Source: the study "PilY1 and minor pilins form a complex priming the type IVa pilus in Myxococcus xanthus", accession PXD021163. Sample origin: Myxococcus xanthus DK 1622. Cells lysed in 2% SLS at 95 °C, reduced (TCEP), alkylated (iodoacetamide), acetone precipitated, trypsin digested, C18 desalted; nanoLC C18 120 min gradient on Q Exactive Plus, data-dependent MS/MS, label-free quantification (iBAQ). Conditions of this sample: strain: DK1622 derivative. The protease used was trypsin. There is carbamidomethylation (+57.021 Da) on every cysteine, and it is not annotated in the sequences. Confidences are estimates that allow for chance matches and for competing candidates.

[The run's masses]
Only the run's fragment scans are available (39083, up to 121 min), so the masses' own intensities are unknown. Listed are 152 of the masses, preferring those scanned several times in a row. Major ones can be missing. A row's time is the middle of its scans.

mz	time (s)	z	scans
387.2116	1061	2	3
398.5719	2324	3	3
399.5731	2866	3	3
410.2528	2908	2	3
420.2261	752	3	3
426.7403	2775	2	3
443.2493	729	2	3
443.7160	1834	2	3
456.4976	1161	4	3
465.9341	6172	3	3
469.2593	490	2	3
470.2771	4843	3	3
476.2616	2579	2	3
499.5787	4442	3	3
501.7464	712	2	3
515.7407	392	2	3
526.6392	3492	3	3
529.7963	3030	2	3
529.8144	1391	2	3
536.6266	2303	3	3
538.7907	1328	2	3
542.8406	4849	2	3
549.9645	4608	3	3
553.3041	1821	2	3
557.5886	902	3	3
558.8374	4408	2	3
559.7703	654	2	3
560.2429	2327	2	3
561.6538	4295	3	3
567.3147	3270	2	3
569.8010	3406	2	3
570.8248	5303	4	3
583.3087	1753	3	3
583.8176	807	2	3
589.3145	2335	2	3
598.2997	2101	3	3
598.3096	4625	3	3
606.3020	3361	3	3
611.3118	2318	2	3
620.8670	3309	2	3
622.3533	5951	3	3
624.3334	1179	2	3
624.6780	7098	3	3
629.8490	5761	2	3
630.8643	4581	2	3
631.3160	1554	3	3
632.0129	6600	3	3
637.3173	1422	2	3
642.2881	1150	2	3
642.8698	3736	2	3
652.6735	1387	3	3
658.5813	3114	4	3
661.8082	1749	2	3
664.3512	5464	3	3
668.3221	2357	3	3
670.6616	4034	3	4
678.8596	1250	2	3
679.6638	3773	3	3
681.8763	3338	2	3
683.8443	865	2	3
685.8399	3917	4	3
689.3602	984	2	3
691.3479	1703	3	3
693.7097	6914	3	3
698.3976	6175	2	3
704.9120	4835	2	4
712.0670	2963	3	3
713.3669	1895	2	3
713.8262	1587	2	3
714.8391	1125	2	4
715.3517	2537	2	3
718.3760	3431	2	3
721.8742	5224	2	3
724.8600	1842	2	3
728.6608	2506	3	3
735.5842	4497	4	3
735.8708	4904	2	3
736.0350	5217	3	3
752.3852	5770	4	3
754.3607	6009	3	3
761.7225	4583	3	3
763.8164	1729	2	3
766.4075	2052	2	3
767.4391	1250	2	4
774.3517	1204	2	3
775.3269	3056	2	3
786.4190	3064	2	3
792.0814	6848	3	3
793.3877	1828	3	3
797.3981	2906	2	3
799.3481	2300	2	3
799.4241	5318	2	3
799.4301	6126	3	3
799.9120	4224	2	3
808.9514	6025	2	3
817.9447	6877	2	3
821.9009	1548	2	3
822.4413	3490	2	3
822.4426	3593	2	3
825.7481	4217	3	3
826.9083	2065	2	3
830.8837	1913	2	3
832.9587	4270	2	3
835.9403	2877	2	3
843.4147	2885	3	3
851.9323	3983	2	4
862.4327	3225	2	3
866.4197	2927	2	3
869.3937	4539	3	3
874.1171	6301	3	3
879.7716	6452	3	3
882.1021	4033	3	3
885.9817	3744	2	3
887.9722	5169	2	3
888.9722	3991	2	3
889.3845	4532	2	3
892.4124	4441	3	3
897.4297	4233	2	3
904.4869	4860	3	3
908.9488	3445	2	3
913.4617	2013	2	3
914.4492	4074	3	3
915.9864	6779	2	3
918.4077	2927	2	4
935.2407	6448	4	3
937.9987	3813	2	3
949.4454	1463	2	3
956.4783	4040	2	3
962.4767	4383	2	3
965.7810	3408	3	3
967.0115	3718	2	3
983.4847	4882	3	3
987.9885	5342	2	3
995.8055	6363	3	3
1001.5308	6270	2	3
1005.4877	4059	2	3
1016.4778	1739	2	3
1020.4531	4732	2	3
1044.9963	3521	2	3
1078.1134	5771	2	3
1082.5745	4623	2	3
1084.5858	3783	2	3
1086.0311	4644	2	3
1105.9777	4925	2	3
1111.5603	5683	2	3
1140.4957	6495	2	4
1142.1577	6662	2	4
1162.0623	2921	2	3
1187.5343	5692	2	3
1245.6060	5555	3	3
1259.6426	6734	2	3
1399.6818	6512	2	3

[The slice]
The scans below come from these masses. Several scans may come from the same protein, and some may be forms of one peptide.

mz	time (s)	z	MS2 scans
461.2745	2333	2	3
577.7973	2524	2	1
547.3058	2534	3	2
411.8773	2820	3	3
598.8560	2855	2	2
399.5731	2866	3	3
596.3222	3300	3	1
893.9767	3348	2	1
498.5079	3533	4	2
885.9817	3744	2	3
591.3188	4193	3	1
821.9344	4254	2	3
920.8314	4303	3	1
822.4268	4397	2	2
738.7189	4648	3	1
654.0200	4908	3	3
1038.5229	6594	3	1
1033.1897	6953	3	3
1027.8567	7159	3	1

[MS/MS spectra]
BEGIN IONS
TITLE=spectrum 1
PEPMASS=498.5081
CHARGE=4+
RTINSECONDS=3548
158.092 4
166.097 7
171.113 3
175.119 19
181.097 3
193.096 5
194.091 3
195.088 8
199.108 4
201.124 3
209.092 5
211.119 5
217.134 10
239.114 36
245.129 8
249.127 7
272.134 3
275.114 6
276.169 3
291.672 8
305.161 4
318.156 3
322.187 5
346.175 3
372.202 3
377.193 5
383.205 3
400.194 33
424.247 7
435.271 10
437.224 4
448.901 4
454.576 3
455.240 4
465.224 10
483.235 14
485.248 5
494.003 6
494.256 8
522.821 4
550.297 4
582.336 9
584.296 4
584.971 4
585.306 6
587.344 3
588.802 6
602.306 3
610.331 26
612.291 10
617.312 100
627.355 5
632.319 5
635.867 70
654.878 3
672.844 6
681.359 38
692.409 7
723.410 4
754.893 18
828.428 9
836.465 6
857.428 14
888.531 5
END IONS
Peak labels: 175.119 is y_1, 322.187 is y_2, 485.248 is y_3, 632.319 is y_4, 857.428 is y_6, 588.802 is y_8 2+, 617.312 is y_9 2+, 681.359 is y_10 2+, 454.576 is y_10 3+, 754.893 is y_11 2+, 828.428 is y_12 2+, 584.971 is y_13 3+, 239.114 is b_2, 483.235 is b_4, 158.092 is y_1-NH3, 305.161 is y_2-NH3, 672.844 is y_10-NH3 2+, 318.156 is b_3-H2O, 465.224 is b_4-H2O, 612.291 is b_5-H2O, 211.119 is a_2, 455.240 is a_4, 494.003 is precursor-H2O 4+, 494.256 is precursor-NH3 4+, 171.113 is int TP-CO, 181.097 is int TP-H2O, 199.108 is int TP, 217.134 is int PF-CO, 245.129 is int PF, 276.169 is int FK, 346.175 is int TPF, 377.193 is int GYR, 585.306 is y_13 3+ isotope
Shortlist:
* HTPFFKGYRPQFYFR (0.99)
Source protein: Elongation factor Tu 2 (tuf2, Q1D776) (or a close relative)

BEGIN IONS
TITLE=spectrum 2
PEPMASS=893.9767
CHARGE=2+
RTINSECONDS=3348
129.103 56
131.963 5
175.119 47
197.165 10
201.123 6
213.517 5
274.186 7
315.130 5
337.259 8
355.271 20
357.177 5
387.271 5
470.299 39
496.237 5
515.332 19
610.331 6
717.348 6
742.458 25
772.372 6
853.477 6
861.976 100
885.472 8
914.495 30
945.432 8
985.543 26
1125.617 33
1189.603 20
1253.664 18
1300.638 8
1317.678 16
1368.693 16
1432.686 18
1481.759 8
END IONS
Peak labels: 175.119 is y_1, 274.186 is y_2, 387.271 is y_3, 515.332 is y_5, 742.458 is y_7, 914.495 is y_9, 985.543 is y_10, 1189.603 is y_12, 1432.686 is y_14, 355.271 is b_3, 470.299 is b_4, 1253.664 is y_13-CH4SO, 1300.638 is y_13-NH3, 1368.693 is y_14-CH4SO, 337.259 is b_3-H2O, 861.976 is precursor-CH4SO 2+, 885.472 is precursor-NH3 2+, 357.177 is int LDQ
Shortlist:
* KLLDQGM[+15.9949]AGDNIGALVR (0.99)
Source protein: Elongation factor Tu 2 (tuf2, Q1D776) (or a close relative)

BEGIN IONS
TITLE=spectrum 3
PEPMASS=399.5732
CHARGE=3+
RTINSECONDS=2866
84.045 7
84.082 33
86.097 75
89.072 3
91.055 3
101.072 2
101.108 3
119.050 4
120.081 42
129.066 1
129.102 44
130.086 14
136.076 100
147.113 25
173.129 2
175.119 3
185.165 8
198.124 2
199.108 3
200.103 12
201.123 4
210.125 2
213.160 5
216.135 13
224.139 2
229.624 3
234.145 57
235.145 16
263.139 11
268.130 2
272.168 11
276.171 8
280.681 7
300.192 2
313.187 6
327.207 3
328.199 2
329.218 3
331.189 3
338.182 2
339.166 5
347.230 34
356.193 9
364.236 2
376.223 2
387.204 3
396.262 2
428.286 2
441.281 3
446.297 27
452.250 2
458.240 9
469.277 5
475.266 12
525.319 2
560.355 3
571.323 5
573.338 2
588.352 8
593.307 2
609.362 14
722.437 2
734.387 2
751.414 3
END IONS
Peak labels: 147.113 is y_1, 234.145 is y_2, 347.230 is y_3, 446.297 is y_4, 609.362 is y_5, 525.319 is y_9 2+, 276.171 is b_2, 475.266 is b_4, 588.352 is b_5, 751.414 is b_6, 129.102 is y_1-H2O, 130.086 is y_1-NH3, 216.135 is y_2-H2O, 329.218 is y_3-H2O, 428.286 is y_4-H2O, 458.240 is b_4-NH3, 229.624 is b_4-NH3 2+, 571.323 is b_5-NH3, 734.387 is b_6-NH3, 560.355 is a_5, 173.129 is int LS-CO, 185.165 is int VL-CO, 200.103 is int AQ, 201.123 is int LS, 213.160 is int VL, 235.145 is int YV-CO, 263.139 is int YV, 300.192 is int VLS, 313.187 is int AQI, 328.199 is int KAQ, 376.223 is int IYV, 441.281 is int KAQI, 84.045 is Imm-Q-NH3, 84.082 is Imm-K-NH3, 86.097 is Imm-L/I, 101.072 is Imm-Q, 101.108 is Imm-K, 120.081 is Imm-F, 136.076 is Imm-Y
Shortlist:
* FKAQIYVLSK (0.99)
Source protein: Elongation factor Tu 2 (tuf2, Q1D776) (or a close relative)

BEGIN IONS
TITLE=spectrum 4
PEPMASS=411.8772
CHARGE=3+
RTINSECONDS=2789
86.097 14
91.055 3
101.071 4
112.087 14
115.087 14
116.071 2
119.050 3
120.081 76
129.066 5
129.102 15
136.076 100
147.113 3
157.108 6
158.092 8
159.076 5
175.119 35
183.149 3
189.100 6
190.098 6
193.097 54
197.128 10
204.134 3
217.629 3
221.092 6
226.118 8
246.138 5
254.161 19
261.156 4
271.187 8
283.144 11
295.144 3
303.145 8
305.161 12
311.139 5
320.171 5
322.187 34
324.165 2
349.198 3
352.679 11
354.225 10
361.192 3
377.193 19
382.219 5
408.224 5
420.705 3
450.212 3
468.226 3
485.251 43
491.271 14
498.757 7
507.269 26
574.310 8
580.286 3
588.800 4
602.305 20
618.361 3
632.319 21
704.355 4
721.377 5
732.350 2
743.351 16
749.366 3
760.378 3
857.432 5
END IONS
Against scan 1, the neutral mass is about 757.39 Da lighter. Recurring here: scan 1's y_1, y_2, y_3, y_4, y_6 and y_8 2+.
Peak labels: 175.119 is y_1, 322.187 is y_2, 485.251 is y_3, 632.319 is y_4, 760.378 is y_5, 857.432 is y_6, 507.269 is y_7 2+, 588.800 is y_8 2+, 221.092 is b_2, 377.193 is b_3, 189.100 is b_3 2+, 602.305 is b_5, 749.366 is b_6, 157.108 is y_1-H2O, 158.092 is y_1-NH3, 305.161 is y_2-NH3, 468.226 is y_3-NH3, 743.351 is y_5-NH3, 420.705 is y_6-NH3 2+, 498.757 is y_7-NH3 2+, 580.286 is y_8-NH3 2+, 732.350 is b_6-NH3, 193.097 is a_2, 349.198 is a_3, 574.310 is a_5, 721.377 is a_6, 226.118 is int PQ, 254.161 is int RP, 283.144 is int FY-CO, 311.139 is int FY, 320.171 is int YR, 382.219 is int RPQ, 101.071 is Imm-Q, 112.087 is Imm-R-NH3, 120.081 is Imm-F, 136.076 is Imm-Y
Shortlist:
* GYRPQFYFR (0.99)
Source protein: Elongation factor Tu 2 (tuf2, Q1D776) (or a close relative)

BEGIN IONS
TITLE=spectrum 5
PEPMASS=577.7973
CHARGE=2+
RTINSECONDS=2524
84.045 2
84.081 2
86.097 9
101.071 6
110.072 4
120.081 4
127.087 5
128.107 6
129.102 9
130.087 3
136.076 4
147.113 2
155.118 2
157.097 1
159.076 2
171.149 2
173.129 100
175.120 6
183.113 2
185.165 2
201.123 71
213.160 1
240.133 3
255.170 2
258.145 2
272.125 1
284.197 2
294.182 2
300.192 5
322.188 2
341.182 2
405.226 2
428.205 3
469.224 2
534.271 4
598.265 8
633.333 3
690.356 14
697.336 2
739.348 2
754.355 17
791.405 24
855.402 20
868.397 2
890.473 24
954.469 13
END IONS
Peak labels: 175.120 is y_1, 322.188 is y_2, 469.224 is y_3, 598.265 is y_4, 697.336 is y_5, 754.355 is y_6, 855.402 is y_7, 428.205 is y_7 2+, 954.469 is y_8, 201.123 is b_2, 300.192 is b_3, 405.226 is y_3-CH4SO, 534.271 is y_4-CH4SO, 633.333 is y_5-CH4SO, 690.356 is y_6-CH4SO, 791.405 is y_7-CH4SO, 890.473 is y_8-CH4SO, 183.113 is b_2-H2O, 173.129 is a_2, 129.102 is int GV-CO, 157.097 is int GV, 159.076 is int TG, 240.133 is int VTG-H2O, 258.145 is int VTG, 84.045 is Imm-E-H2O, 120.081 is Imm-F
Shortlist:
* TVVTGVEM[+15.9949]FR (0.99)
Source protein: Elongation factor Tu 2 (tuf2, Q1D776) (or a close relative)

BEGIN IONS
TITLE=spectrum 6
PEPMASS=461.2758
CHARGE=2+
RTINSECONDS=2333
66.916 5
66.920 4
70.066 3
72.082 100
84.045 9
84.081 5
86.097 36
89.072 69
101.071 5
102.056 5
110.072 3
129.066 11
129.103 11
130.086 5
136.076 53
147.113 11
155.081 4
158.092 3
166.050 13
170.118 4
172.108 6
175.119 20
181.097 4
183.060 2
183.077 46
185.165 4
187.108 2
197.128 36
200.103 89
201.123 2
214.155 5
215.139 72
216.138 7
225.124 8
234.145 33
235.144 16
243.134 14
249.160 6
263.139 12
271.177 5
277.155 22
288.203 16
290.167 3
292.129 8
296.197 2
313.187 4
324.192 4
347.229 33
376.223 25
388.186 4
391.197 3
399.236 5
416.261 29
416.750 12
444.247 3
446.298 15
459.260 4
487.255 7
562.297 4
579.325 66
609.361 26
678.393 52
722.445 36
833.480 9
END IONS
Compared with scan 3, this peptide measures about 275.16 Da lighter. The peaks in common include scan 3's y_1, y_2, y_3, y_4 and y_5. Moved by the same mass: scan 3's b_4 to 200.103 (b_2 here), b_5 to 313.187 (b_3 here).
Peak labels: 147.113 is y_1, 234.145 is y_2, 347.229 is y_3, 446.298 is y_4, 609.361 is y_5, 722.445 is y_6, 200.103 is b_2, 313.187 is b_3, 129.103 is y_1-H2O, 130.086 is y_1-NH3, 215.139 is y_4-NH3 2+, 833.480 is y_7-NH3, 416.750 is y_7-H2O 2+, 183.077 is b_2-NH3, 172.108 is a_2, 201.123 is int LS, 235.144 is int YV-CO, 249.160 is int IY-CO, 263.139 is int YV, 277.155 is int IY, 376.223 is int IYV, 72.082 is Imm-V, 84.045 is Imm-Q-NH3, 84.081 is Imm-K-NH3, 86.097 is Imm-L/I, 101.071 is Imm-Q, 136.076 is Imm-Y
Shortlist:
* AQIYVLSK (0.99)
Source protein: Elongation factor Tu 2 (tuf2, Q1D776) (or a close relative)

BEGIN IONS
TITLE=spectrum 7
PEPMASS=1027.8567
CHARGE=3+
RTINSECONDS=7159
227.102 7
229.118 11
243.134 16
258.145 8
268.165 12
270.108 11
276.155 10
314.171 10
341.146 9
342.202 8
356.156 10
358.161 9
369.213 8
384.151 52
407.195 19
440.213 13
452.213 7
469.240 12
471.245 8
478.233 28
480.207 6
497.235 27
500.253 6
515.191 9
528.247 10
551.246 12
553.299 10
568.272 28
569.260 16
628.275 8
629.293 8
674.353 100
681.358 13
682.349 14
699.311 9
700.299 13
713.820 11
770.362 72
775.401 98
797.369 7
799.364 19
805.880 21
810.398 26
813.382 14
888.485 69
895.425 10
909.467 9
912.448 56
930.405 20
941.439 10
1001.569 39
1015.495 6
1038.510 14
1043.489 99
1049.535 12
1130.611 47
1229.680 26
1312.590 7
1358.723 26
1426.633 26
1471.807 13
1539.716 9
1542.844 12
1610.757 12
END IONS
Peak labels: 276.155 is y_2, 407.195 is y_3, 478.233 is y_4, 674.353 is y_6, 775.401 is y_7, 888.485 is y_8, 1001.569 is y_9, 1130.611 is y_10, 1229.680 is y_11, 1358.723 is y_12, 1471.807 is y_13, 1542.844 is y_14, 553.299 is b_5, 813.382 is b_7, 912.448 is b_8, 1043.489 is b_9, 1312.590 is b_12, 1426.633 is b_13, 1539.716 is b_14, 1610.757 is b_15, 258.145 is y_2-H2O, 895.425 is b_8-NH3, 1015.495 is a_9, 227.102 is int PE, 229.118 is int VE, 243.134 is int IE, 268.165 is int PVA, 270.108 is int PGD, 314.171 is int AIE, 341.146 is int PEN, 342.202 is int IEV, 358.161 is int EVE, 369.213 is int TPVA, 384.151 is int PGDN, 440.213 is int PENV, 471.245 is int IEVE, 497.235 is int PGDNI, 528.247 is int PVAME, 568.272 is int PGDNIA, 569.260 is int PENVE, 700.299 is int PENVEM
Shortlist:
* LPENVEMVMPGDNIAIEVELITPVAMEK (0.98)
Source protein: Elongation factor Tu 2 (tuf2, Q1D776) (or a close relative)

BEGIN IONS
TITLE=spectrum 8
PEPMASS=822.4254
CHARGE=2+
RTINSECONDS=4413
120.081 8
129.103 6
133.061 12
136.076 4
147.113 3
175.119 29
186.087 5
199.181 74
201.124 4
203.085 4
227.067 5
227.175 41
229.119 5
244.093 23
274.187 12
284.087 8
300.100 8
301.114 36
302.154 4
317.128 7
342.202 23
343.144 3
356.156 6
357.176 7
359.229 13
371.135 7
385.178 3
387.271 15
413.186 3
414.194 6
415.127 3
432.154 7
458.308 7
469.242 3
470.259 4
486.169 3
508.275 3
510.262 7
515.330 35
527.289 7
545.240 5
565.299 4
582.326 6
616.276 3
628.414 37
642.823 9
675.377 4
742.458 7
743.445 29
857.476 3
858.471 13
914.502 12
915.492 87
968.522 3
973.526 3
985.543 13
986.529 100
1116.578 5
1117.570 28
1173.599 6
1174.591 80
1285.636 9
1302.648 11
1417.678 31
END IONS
Compared with scan 2, this peptide measures about 143.10 Da lighter. Recurring here: scan 2's y_1, y_2, y_3 and y_5.
Peak labels: 175.119 is y_1, 274.187 is y_2, 387.271 is y_3, 458.308 is y_4, 515.330 is y_5, 628.414 is y_6, 743.445 is y_7, 858.471 is y_8, 915.492 is y_9, 986.529 is y_10, 1117.570 is y_11, 1174.591 is y_12, 1302.648 is y_13, 1417.678 is y_14, 227.175 is b_2, 342.202 is b_3, 470.259 is b_4, 527.289 is b_5, 968.522 is y_10-H2O, 642.823 is y_13-H2O 2+, 510.262 is b_5-NH3, 199.181 is a_2, 186.087 is int QG, 201.124 is int LD-CO, 203.085 is int MA, 229.119 is int LD, 244.093 is int DQ, 301.114 is int DQG, 317.128 is int QGM, 357.176 is int LDQ, 432.154 is int DQGM
Shortlist:
* LLDQGMAGDN[+0.9840]IGALVR (0.99)
Source protein: Elongation factor Tu 2 (tuf2, Q1D776) (or a close relative)

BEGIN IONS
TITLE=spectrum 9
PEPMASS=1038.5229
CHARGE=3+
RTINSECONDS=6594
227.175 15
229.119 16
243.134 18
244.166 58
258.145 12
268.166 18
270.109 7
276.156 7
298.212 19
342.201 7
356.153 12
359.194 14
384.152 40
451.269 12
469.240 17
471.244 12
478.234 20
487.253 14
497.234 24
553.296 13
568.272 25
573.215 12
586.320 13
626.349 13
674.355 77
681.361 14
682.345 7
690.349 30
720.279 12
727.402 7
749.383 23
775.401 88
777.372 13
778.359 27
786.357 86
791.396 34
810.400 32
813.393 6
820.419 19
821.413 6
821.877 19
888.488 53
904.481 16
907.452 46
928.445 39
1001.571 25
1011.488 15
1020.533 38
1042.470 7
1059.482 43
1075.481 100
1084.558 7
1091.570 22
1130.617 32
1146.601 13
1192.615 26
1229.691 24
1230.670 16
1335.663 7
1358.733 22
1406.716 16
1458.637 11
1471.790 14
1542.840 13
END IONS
Compared with scan 7, this peptide measures about 32.00 Da heavier. Shared peaks include that scan's y_7, y_8, y_9, y_10, y_11, y_12, y_13 and y_14. Moved by the same mass: that scan's b_9 to 1075.481, b_13 to 1458.637.
Peak labels: 276.156 is y_2, 478.234 is y_4, 674.355 is y_6, 775.401 is y_7, 888.488 is y_8, 1001.571 is y_9, 1130.617 is y_10, 1229.691 is y_11, 1358.733 is y_12, 1471.790 is y_13, 1542.840 is y_14, 553.296 is b_5, 682.345 is b_6, 928.445 is b_8, 1075.481 is b_9, 1458.637 is b_13, 258.145 is y_2-H2O, 727.402 is y_13-H2O 2+, 1084.558 is y_20-H2O 2+, 1011.488 is b_9-CH4SO, 268.166 is int PVA, 270.109 is int PGD, 298.212 is int IAI, 342.201 is int IEV, 384.152 is int PGDN, 471.244 is int IEVE, 497.234 is int PGDNI, 568.272 is int PGDNIA
Shortlist:
* LPENVEM[+15.9949]VM[+15.9949]PGDNIAIEVELITPVAMEK (0.98)
Source protein: Elongation factor Tu 2 (tuf2, Q1D776) (or a close relative)

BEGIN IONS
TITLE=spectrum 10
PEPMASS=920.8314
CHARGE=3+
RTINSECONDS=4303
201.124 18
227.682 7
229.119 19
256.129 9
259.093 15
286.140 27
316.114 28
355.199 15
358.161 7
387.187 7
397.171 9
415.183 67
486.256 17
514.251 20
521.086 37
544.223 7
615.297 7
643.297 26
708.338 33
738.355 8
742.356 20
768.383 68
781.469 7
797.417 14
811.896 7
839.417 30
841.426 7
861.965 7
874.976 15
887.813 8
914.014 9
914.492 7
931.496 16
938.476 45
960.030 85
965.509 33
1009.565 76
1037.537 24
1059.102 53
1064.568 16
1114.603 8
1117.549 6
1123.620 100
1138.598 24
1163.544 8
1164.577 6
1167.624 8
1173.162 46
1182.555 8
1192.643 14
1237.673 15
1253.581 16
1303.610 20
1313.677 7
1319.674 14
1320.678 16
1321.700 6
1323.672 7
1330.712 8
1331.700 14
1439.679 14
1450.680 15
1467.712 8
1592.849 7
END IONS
Peak labels: 738.355 is y_6, 839.417 is y_7, 938.476 is y_8, 1037.537 is y_9, 1138.598 is y_10, 1592.849 is y_14, 874.976 is y_15 2+, 960.030 is y_17 2+, 1009.565 is y_18 2+, 1059.102 is y_19 2+, 1123.620 is y_20 2+, 1173.162 is y_21 2+, 1237.673 is y_22 2+, 1330.712 is y_24 2+, 286.140 is b_3, 415.183 is b_4, 514.251 is b_5, 643.297 is b_6, 742.356 is b_7, 841.426 is b_8, 1167.624 is b_11, 861.965 is b_16 2+, 1114.603 is y_20-H2O 2+, 1321.700 is y_24-H2O 2+, 397.171 is b_4-H2O, 387.187 is a_4, 486.256 is a_5, 615.297 is a_6, 914.492 is precursor-H2O 3+, 201.124 is int TV, 229.119 is int EV, 259.093 is int EE, 316.114 is int GEE, 358.161 is int EEV
Shortlist:
* VGEEVEVVGLRPTQKTVVTGVEMFR as its M+1 isotope (0.99)
Source protein: Elongation factor Tu 2 (tuf2, Q1D776) (or a close relative)

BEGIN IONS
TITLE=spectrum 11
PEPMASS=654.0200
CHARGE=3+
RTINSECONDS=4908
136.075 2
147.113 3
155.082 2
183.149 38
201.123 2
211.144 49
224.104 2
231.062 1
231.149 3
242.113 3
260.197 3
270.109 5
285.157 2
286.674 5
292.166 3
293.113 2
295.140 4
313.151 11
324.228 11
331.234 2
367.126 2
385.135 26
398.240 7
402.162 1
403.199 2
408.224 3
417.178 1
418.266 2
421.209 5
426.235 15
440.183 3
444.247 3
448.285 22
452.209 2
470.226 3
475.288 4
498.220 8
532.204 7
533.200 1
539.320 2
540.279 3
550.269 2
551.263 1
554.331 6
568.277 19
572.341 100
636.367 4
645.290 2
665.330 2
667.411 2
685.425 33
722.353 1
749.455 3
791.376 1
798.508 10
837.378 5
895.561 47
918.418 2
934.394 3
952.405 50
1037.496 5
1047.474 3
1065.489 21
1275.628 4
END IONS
Peak labels: 147.113 is y_1, 260.197 is y_2, 331.234 is y_3, 418.266 is y_4, 475.288 is y_5, 572.341 is y_6, 286.674 is y_6 2+, 685.425 is y_7, 798.508 is y_8, 895.561 is y_9, 448.285 is y_9 2+, 292.166 is b_2, 421.209 is b_3, 568.277 is b_4, 665.330 is b_5, 722.353 is b_6, 837.378 is b_7, 952.405 is b_8, 1065.489 is b_9, 1275.628 is b_11, 201.123 is y_4-NH3 2+, 554.331 is y_6-H2O, 667.411 is y_7-H2O, 403.199 is b_3-H2O, 550.269 is b_4-H2O, 934.394 is b_8-H2O, 1047.474 is b_9-H2O, 540.279 is a_4, 1037.496 is a_9, 155.082 is int PG, 183.149 is int IP-CO, 211.144 is int IP, 224.104 is int PGS-H2O, 231.062 is int DD, 242.113 is int PGS, 270.109 is int PGD, 293.113 is int YE, 313.151 is int PGSA, 324.228 is int IPI, 385.135 is int PGDD, 417.178 is int FPGD, 426.235 is int PGSAL, 440.183 is int YEF, 498.220 is int PGDDI, 136.075 is Imm-Y
Shortlist:
* KYEFPGDDIPIIPGSALK (0.99)
Source protein: Elongation factor Tu 2 (tuf2, Q1D776) (or a close relative)

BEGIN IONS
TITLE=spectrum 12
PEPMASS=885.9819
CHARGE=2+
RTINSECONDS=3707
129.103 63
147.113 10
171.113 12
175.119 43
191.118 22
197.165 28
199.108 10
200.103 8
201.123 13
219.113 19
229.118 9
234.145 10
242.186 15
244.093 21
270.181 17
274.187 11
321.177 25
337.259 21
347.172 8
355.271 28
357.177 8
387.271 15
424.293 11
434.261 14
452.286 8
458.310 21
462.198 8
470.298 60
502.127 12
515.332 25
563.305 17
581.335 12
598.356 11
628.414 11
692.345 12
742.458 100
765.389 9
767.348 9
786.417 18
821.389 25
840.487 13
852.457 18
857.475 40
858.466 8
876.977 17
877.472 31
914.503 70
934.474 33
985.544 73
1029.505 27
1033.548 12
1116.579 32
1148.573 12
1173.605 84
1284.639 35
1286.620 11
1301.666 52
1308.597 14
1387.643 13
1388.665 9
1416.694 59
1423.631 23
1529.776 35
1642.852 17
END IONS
Against scan 2, this peptide measures about 15.99 Da lighter. Shared peaks include scan 2's b_4, y_1, y_2, y_3, y_5, y_7, y_9 and y_10. Shifted by that mass: scan 2's y_12 to 1173.605, y_14 to 1416.694.
Peak labels: 175.119 is y_1, 274.187 is y_2, 387.271 is y_3, 458.310 is y_4, 515.332 is y_5, 628.414 is y_6, 742.458 is y_7, 857.475 is y_8, 914.503 is y_9, 985.544 is y_10, 1116.579 is y_11, 1173.605 is y_12, 1301.666 is y_13, 1416.694 is y_14, 1529.776 is y_15, 765.389 is y_15 2+, 1642.852 is y_16, 242.186 is b_2, 355.271 is b_3, 470.298 is b_4, 598.356 is b_5, 786.417 is b_7, 1029.505 is b_10, 1284.639 is y_13-NH3, 337.259 is b_3-H2O, 452.286 is b_4-H2O, 581.335 is b_5-NH3, 876.977 is precursor-H2O 2+, 877.472 is precursor-NH3 2+, 171.113 is int IG, 201.123 is int LD-CO, 229.118 is int LD, 244.093 is int DQ, 357.177 is int LDQ
Shortlist:
* KLLDQGMAGDNIGALVR (0.99)
Source protein: Elongation factor Tu 2 (tuf2, Q1D776) (or a close relative)
Probably co-isolated: FAQDCDVLEEELSSK (2+, m/z 885.40): 147.113 is y_1, 219.113 is b_2, 234.145 is y_2, 321.177 is y_3, 347.172 is b_3, 434.261 is y_4, 462.198 is b_4, 563.305 is y_5, 692.345 is y_6, 821.389 is y_7, 934.474 is y_8, 1033.548 is y_9, 1148.573 is y_10, 1308.597 is y_11, 1423.631 is y_12

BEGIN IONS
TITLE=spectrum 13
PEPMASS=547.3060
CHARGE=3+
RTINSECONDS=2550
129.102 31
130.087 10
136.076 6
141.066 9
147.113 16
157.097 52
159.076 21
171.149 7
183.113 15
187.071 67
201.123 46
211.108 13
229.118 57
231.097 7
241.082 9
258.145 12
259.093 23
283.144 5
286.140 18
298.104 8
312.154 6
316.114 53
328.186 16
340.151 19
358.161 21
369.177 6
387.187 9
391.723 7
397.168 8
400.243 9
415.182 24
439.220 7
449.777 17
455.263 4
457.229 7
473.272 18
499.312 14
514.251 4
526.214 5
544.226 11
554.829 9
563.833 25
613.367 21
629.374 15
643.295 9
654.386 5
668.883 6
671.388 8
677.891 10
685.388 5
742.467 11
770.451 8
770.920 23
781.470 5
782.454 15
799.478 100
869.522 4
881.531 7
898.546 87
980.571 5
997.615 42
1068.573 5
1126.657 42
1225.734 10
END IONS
Peak labels: 147.113 is y_1, 473.272 is y_4, 629.374 is y_5, 799.478 is y_7, 400.243 is y_7 2+, 898.546 is y_8, 449.777 is y_8 2+, 997.615 is y_9, 499.312 is y_9 2+, 1126.657 is y_10, 563.833 is y_10 2+, 1225.734 is y_11, 613.367 is y_11 2+, 677.891 is y_12 2+, 770.920 is y_14 2+, 157.097 is b_2, 286.140 is b_3, 415.182 is b_4, 514.251 is b_5, 643.295 is b_6, 130.087 is y_1-NH3, 455.263 is y_4-H2O, 781.470 is y_7-H2O, 782.454 is y_7-NH3, 554.829 is y_10-H2O 2+, 668.883 is y_12-H2O 2+, 397.168 is b_4-H2O, 129.102 is a_2, 258.145 is a_3, 387.187 is a_4, 159.076 is int GE-CO, 187.071 is int GE, 201.123 is int EV-CO, 211.108 is int EV-H2O, 229.118 is int EV, 231.097 is int EE-CO, 241.082 is int EE-H2O, 259.093 is int EE, 298.104 is int GEE-H2O, 316.114 is int GEE, 328.186 is int VEV, 340.151 is int EEV-H2O, 358.161 is int EEV, 457.229 is int EVEV
Shortlist:
* VGEEVEVVGLRPTQK (0.99)
Source protein: Elongation factor Tu 2 (tuf2, Q1D776) (or a close relative)

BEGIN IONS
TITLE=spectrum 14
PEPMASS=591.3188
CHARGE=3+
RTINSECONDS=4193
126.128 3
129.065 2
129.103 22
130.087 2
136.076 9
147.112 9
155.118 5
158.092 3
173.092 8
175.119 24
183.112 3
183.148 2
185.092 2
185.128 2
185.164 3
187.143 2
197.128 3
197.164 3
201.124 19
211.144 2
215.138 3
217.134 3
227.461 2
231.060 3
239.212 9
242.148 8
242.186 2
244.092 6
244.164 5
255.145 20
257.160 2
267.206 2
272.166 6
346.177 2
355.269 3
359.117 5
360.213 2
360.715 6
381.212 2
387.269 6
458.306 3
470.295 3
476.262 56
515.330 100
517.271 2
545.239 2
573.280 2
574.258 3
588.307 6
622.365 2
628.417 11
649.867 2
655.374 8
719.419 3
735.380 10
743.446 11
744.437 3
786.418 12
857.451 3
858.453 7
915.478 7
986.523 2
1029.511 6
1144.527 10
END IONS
Against scan 12, the neutral mass is about 0.99 Da heavier. Recurring here: that scan's b_4, b_7, b_10, y_1, y_3, y_4, y_5 and y_6. Moved by the same mass: that scan's y_7 to 743.446, y_8 to 858.453, y_9 to 915.478, y_10 to 986.523.
Peak labels: 175.119 is y_1, 387.269 is y_3, 458.306 is y_4, 515.330 is y_5, 628.417 is y_6, 743.446 is y_7, 858.453 is y_8, 915.478 is y_9, 986.523 is y_10, 242.186 is b_2, 355.269 is b_3, 470.295 is b_4, 655.374 is b_6, 786.418 is b_7, 857.451 is b_8, 1029.511 is b_10, 1144.527 is b_11, 158.092 is y_1-NH3, 257.160 is y_2-NH3, 129.065 is int AG, 185.128 is int AL, 231.060 is int DN[+0.9840], 242.148 is int IGA, 244.092 is int DQ, 359.117 is int AGDN[+0.9840]
Shortlist:
* KLLDQGMAGDN[+0.9840]IGALVR (0.99)
Source protein: Elongation factor Tu 2 (tuf2, Q1D776) (or a close relative)

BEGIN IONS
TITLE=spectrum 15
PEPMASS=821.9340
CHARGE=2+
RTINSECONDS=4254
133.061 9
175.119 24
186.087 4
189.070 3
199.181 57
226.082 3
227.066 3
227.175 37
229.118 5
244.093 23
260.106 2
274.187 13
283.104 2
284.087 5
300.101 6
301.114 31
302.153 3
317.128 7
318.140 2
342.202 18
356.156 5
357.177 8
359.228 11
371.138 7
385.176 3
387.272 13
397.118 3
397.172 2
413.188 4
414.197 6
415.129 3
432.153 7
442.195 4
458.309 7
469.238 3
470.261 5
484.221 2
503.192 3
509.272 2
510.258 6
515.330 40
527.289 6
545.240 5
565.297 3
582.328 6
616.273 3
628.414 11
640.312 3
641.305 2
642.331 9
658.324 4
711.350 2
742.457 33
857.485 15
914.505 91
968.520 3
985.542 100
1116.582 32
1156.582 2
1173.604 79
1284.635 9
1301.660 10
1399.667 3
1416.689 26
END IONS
Compared with scan 8, the neutral mass is about 0.98 Da lighter. Recurring here: scan 8's b_3, b_4, y_1, y_2, y_3, y_4, y_5 and y_6. Shifted by that mass: scan 8's y_7 to 742.457, y_8 to 857.485, y_9 to 914.505, y_10 to 985.542, y_11 to 1116.582.
Peak labels: 175.119 is y_1, 274.187 is y_2, 387.272 is y_3, 458.309 is y_4, 515.330 is y_5, 628.414 is y_6, 742.457 is y_7, 857.485 is y_8, 914.505 is y_9, 985.542 is y_10, 1116.582 is y_11, 1173.604 is y_12, 1301.660 is y_13, 1416.689 is y_14, 227.175 is b_2, 342.202 is b_3, 470.261 is b_4, 658.324 is b_6, 968.520 is y_10-NH3, 1156.582 is y_12-NH3, 1284.635 is y_13-NH3, 642.331 is y_13-H2O 2+, 1399.667 is y_14-NH3, 509.272 is b_5-H2O, 510.258 is b_5-NH3, 640.312 is b_6-H2O, 711.350 is b_7-H2O, 199.181 is a_2, 186.087 is int QG, 189.070 is int GM, 229.118 is int LD, 244.093 is int DQ, 260.106 is int GMA, 301.114 is int DQG, 317.128 is int QGM, 357.177 is int LDQ, 414.197 is int LDQG, 432.153 is int DQGM
Shortlist:
* LLDQGMAGDNIGALVR (0.99)
Source protein: Elongation factor Tu 2 (tuf2, Q1D776) (or a close relative)

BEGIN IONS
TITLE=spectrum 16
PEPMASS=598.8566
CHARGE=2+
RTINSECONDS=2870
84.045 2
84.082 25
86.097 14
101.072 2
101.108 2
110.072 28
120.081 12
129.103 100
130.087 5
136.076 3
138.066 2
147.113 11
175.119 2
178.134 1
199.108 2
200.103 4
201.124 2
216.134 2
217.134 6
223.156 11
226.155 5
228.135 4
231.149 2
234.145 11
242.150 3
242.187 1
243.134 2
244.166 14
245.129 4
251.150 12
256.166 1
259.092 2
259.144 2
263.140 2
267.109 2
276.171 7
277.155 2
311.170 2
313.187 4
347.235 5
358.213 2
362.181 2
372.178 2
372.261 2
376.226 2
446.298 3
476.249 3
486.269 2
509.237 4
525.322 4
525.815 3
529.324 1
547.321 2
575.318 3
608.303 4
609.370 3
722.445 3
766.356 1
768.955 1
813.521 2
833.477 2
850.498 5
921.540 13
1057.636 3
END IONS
Same neutral mass as scan 3, in a different charge state and at about the same time. Recurring here: that scan's b_2, y_1, y_2, y_4 and y_9 2+.
Peak labels: 147.113 is y_1, 234.145 is y_2, 446.298 is y_4, 722.445 is y_6, 921.540 is y_8, 525.322 is y_9 2+, 276.171 is b_2, 129.103 is y_1-H2O, 130.087 is y_1-NH3, 216.134 is y_2-H2O, 833.477 is y_7-NH3, 259.144 is b_2-NH3, 313.187 is int AQI, 376.226 is int IYV, 476.249 is int AQIY, 84.045 is Imm-Q-NH3, 84.082 is Imm-K-NH3, 86.097 is Imm-L/I, 101.072 is Imm-Q, 101.108 is Imm-K, 120.081 is Imm-F, 136.076 is Imm-Y
Shortlist:
* FKAQIYVLSK (0.99)
Source protein: Elongation factor Tu 2 (tuf2, Q1D776) (or a close relative)

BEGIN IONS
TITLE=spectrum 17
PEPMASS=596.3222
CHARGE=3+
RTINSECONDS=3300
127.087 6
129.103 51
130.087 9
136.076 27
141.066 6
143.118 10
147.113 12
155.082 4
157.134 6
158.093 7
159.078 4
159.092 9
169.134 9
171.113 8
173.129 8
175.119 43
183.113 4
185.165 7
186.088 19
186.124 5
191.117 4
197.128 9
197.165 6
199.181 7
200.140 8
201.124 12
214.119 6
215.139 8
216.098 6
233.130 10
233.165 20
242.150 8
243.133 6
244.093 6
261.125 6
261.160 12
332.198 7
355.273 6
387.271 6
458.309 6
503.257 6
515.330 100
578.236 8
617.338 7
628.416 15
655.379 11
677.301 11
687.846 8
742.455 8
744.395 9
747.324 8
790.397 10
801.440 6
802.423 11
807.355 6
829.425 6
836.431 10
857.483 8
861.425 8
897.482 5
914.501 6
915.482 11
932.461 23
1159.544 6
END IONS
Same neutral mass as scan 2, in a different charge state. Recurring here: scan 2's b_3, y_1, y_3, y_5, y_7 and y_9.
Peak labels: 175.119 is y_1, 387.271 is y_3, 458.309 is y_4, 515.330 is y_5, 628.416 is y_6, 742.455 is y_7, 857.483 is y_8, 914.501 is y_9, 355.273 is b_3, 655.379 is b_6, 1159.544 is b_11, 158.093 is y_1-NH3, 897.482 is y_9-NH3, 169.134 is b_3-H2O 2+, 242.150 is int IGA, 244.093 is int AGD
Shortlist:
* KLLDQGM[+15.9949]AGDNIGALVR (0.99)
Source protein: Elongation factor Tu 2 (tuf2, Q1D776) (or a close relative)
Probably co-isolated: FLAALVNECR (2+, m/z 596.81): 261.160 is b_2, 332.198 is b_3, 578.236 is y_4, 677.301 is y_5, 861.425 is y_7, 932.461 is y_8

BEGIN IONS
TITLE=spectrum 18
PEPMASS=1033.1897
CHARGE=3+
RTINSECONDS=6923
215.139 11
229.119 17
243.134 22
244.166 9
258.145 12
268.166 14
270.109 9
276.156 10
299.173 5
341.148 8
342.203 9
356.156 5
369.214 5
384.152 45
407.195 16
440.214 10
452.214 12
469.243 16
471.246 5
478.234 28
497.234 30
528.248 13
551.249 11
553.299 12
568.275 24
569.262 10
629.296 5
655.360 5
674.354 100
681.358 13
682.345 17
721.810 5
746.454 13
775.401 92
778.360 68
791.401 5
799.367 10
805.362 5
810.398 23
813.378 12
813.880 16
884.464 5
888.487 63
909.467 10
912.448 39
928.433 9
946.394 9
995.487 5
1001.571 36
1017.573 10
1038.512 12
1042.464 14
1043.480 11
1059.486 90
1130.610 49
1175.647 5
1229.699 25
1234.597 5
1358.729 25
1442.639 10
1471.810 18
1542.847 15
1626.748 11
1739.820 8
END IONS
Against scan 9, the neutral mass is about 16.00 Da lighter. The peaks in common include scan 9's y_7, y_8, y_9, y_10, y_11, y_12, y_13 and y_14. Moved by the same mass: scan 9's b_8 to 912.448, b_9 to 1059.486, b_13 to 1442.639.
Peak labels: 276.156 is y_2, 407.195 is y_3, 478.234 is y_4, 674.354 is y_6, 775.401 is y_7, 888.487 is y_8, 1001.571 is y_9, 1130.610 is y_10, 1229.699 is y_11, 1358.729 is y_12, 1471.810 is y_13, 1542.847 is y_14, 553.299 is b_5, 682.345 is b_6, 813.378 is b_7, 912.448 is b_8, 1059.486 is b_9, 1442.639 is b_13, 1626.748 is b_15, 1739.820 is b_16, 258.145 is y_2-H2O, 995.487 is b_9-CH4SO, 1042.464 is b_9-NH3, 215.139 is int IT, 229.119 is int VE, 243.134 is int IE, 268.166 is int PVA, 270.109 is int PGD, 299.173 is int NIA, 341.148 is int PEN, 342.203 is int IEV, 369.214 is int TPVA, 384.152 is int PGDN, 440.214 is int PENV, 471.246 is int IEVE, 497.234 is int PGDNI, 528.248 is int PVAME, 568.275 is int PGDNIA
Shortlist:
* LPENVEMVM[+15.9949]PGDNIAIEVELITPVAMEK (0.98)
Source protein: Elongation factor Tu 2 (tuf2, Q1D776) (or a close relative)

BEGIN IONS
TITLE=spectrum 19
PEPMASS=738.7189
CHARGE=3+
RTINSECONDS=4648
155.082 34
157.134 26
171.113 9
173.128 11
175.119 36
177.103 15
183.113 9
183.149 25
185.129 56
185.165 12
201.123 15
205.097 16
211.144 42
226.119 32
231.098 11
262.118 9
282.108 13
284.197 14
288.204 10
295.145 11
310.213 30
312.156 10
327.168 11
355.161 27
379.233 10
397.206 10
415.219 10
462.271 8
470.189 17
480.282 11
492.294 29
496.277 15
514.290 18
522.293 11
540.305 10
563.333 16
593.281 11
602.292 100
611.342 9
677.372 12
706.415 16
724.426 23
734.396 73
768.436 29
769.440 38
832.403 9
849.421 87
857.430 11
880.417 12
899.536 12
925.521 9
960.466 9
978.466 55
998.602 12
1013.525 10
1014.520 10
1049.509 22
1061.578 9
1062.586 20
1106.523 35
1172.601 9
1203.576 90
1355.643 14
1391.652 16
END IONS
Peak labels: nothing assigned
Shortlist: no peptide assigned

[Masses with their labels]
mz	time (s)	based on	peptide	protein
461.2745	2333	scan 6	AQIYVLSK	tuf2 (or a close relative)
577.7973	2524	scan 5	TVVTGVEM[+15.9949]FR	tuf2 (or a close relative)
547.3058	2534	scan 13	VGEEVEVVGLRPTQK	tuf2 (or a close relative)
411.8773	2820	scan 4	GYRPQFYFR	tuf2 (or a close relative)
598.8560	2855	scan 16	FKAQIYVLSK	tuf2 (or a close relative)
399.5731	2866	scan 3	FKAQIYVLSK	tuf2 (or a close relative)
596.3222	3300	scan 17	KLLDQGM[+15.9949]AGDNIGALVR	tuf2 (or a close relative)
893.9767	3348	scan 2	KLLDQGM[+15.9949]AGDNIGALVR	tuf2 (or a close relative)
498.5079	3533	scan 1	HTPFFKGYRPQFYFR	tuf2 (or a close relative)
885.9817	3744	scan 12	KLLDQGMAGDNIGALVR	tuf2 (or a close relative)
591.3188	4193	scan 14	KLLDQGMAGDN[+0.9840]IGALVR	tuf2 (or a close relative)
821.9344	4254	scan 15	LLDQGMAGDNIGALVR	tuf2 (or a close relative)
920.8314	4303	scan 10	VGEEVEVVGLRPTQKTVVTGVEMFR as its M+1 isotope	tuf2 (or a close relative)
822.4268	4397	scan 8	LLDQGMAGDN[+0.9840]IGALVR	tuf2 (or a close relative)
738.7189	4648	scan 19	unknown	-
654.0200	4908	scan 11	KYEFPGDDIPIIPGSALK	tuf2 (or a close relative)
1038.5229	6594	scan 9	LPENVEM[+15.9949]VM[+15.9949]PGDNIAIEVELITPVAMEK	tuf2 (or a close relative)
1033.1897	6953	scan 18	LPENVEMVM[+15.9949]PGDNIAIEVELITPVAMEK	tuf2 (or a close relative)
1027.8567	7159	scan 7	LPENVEMVMPGDNIAIEVELITPVAMEK	tuf2 (or a close relative)

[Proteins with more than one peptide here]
- Scans 1, 2, 3, 4, 5, 6, 7, 8, 9, 10, 11, 12, 13, 14, 15, 16, 17 and 18: 11 peptides of Elongation factor Tu 2 (tuf2, Q1D776). These scans cover residues 160-177, 241-282, 307-316, 322-336 and 346-373 of its 396 residues. Each could also come from a close relative.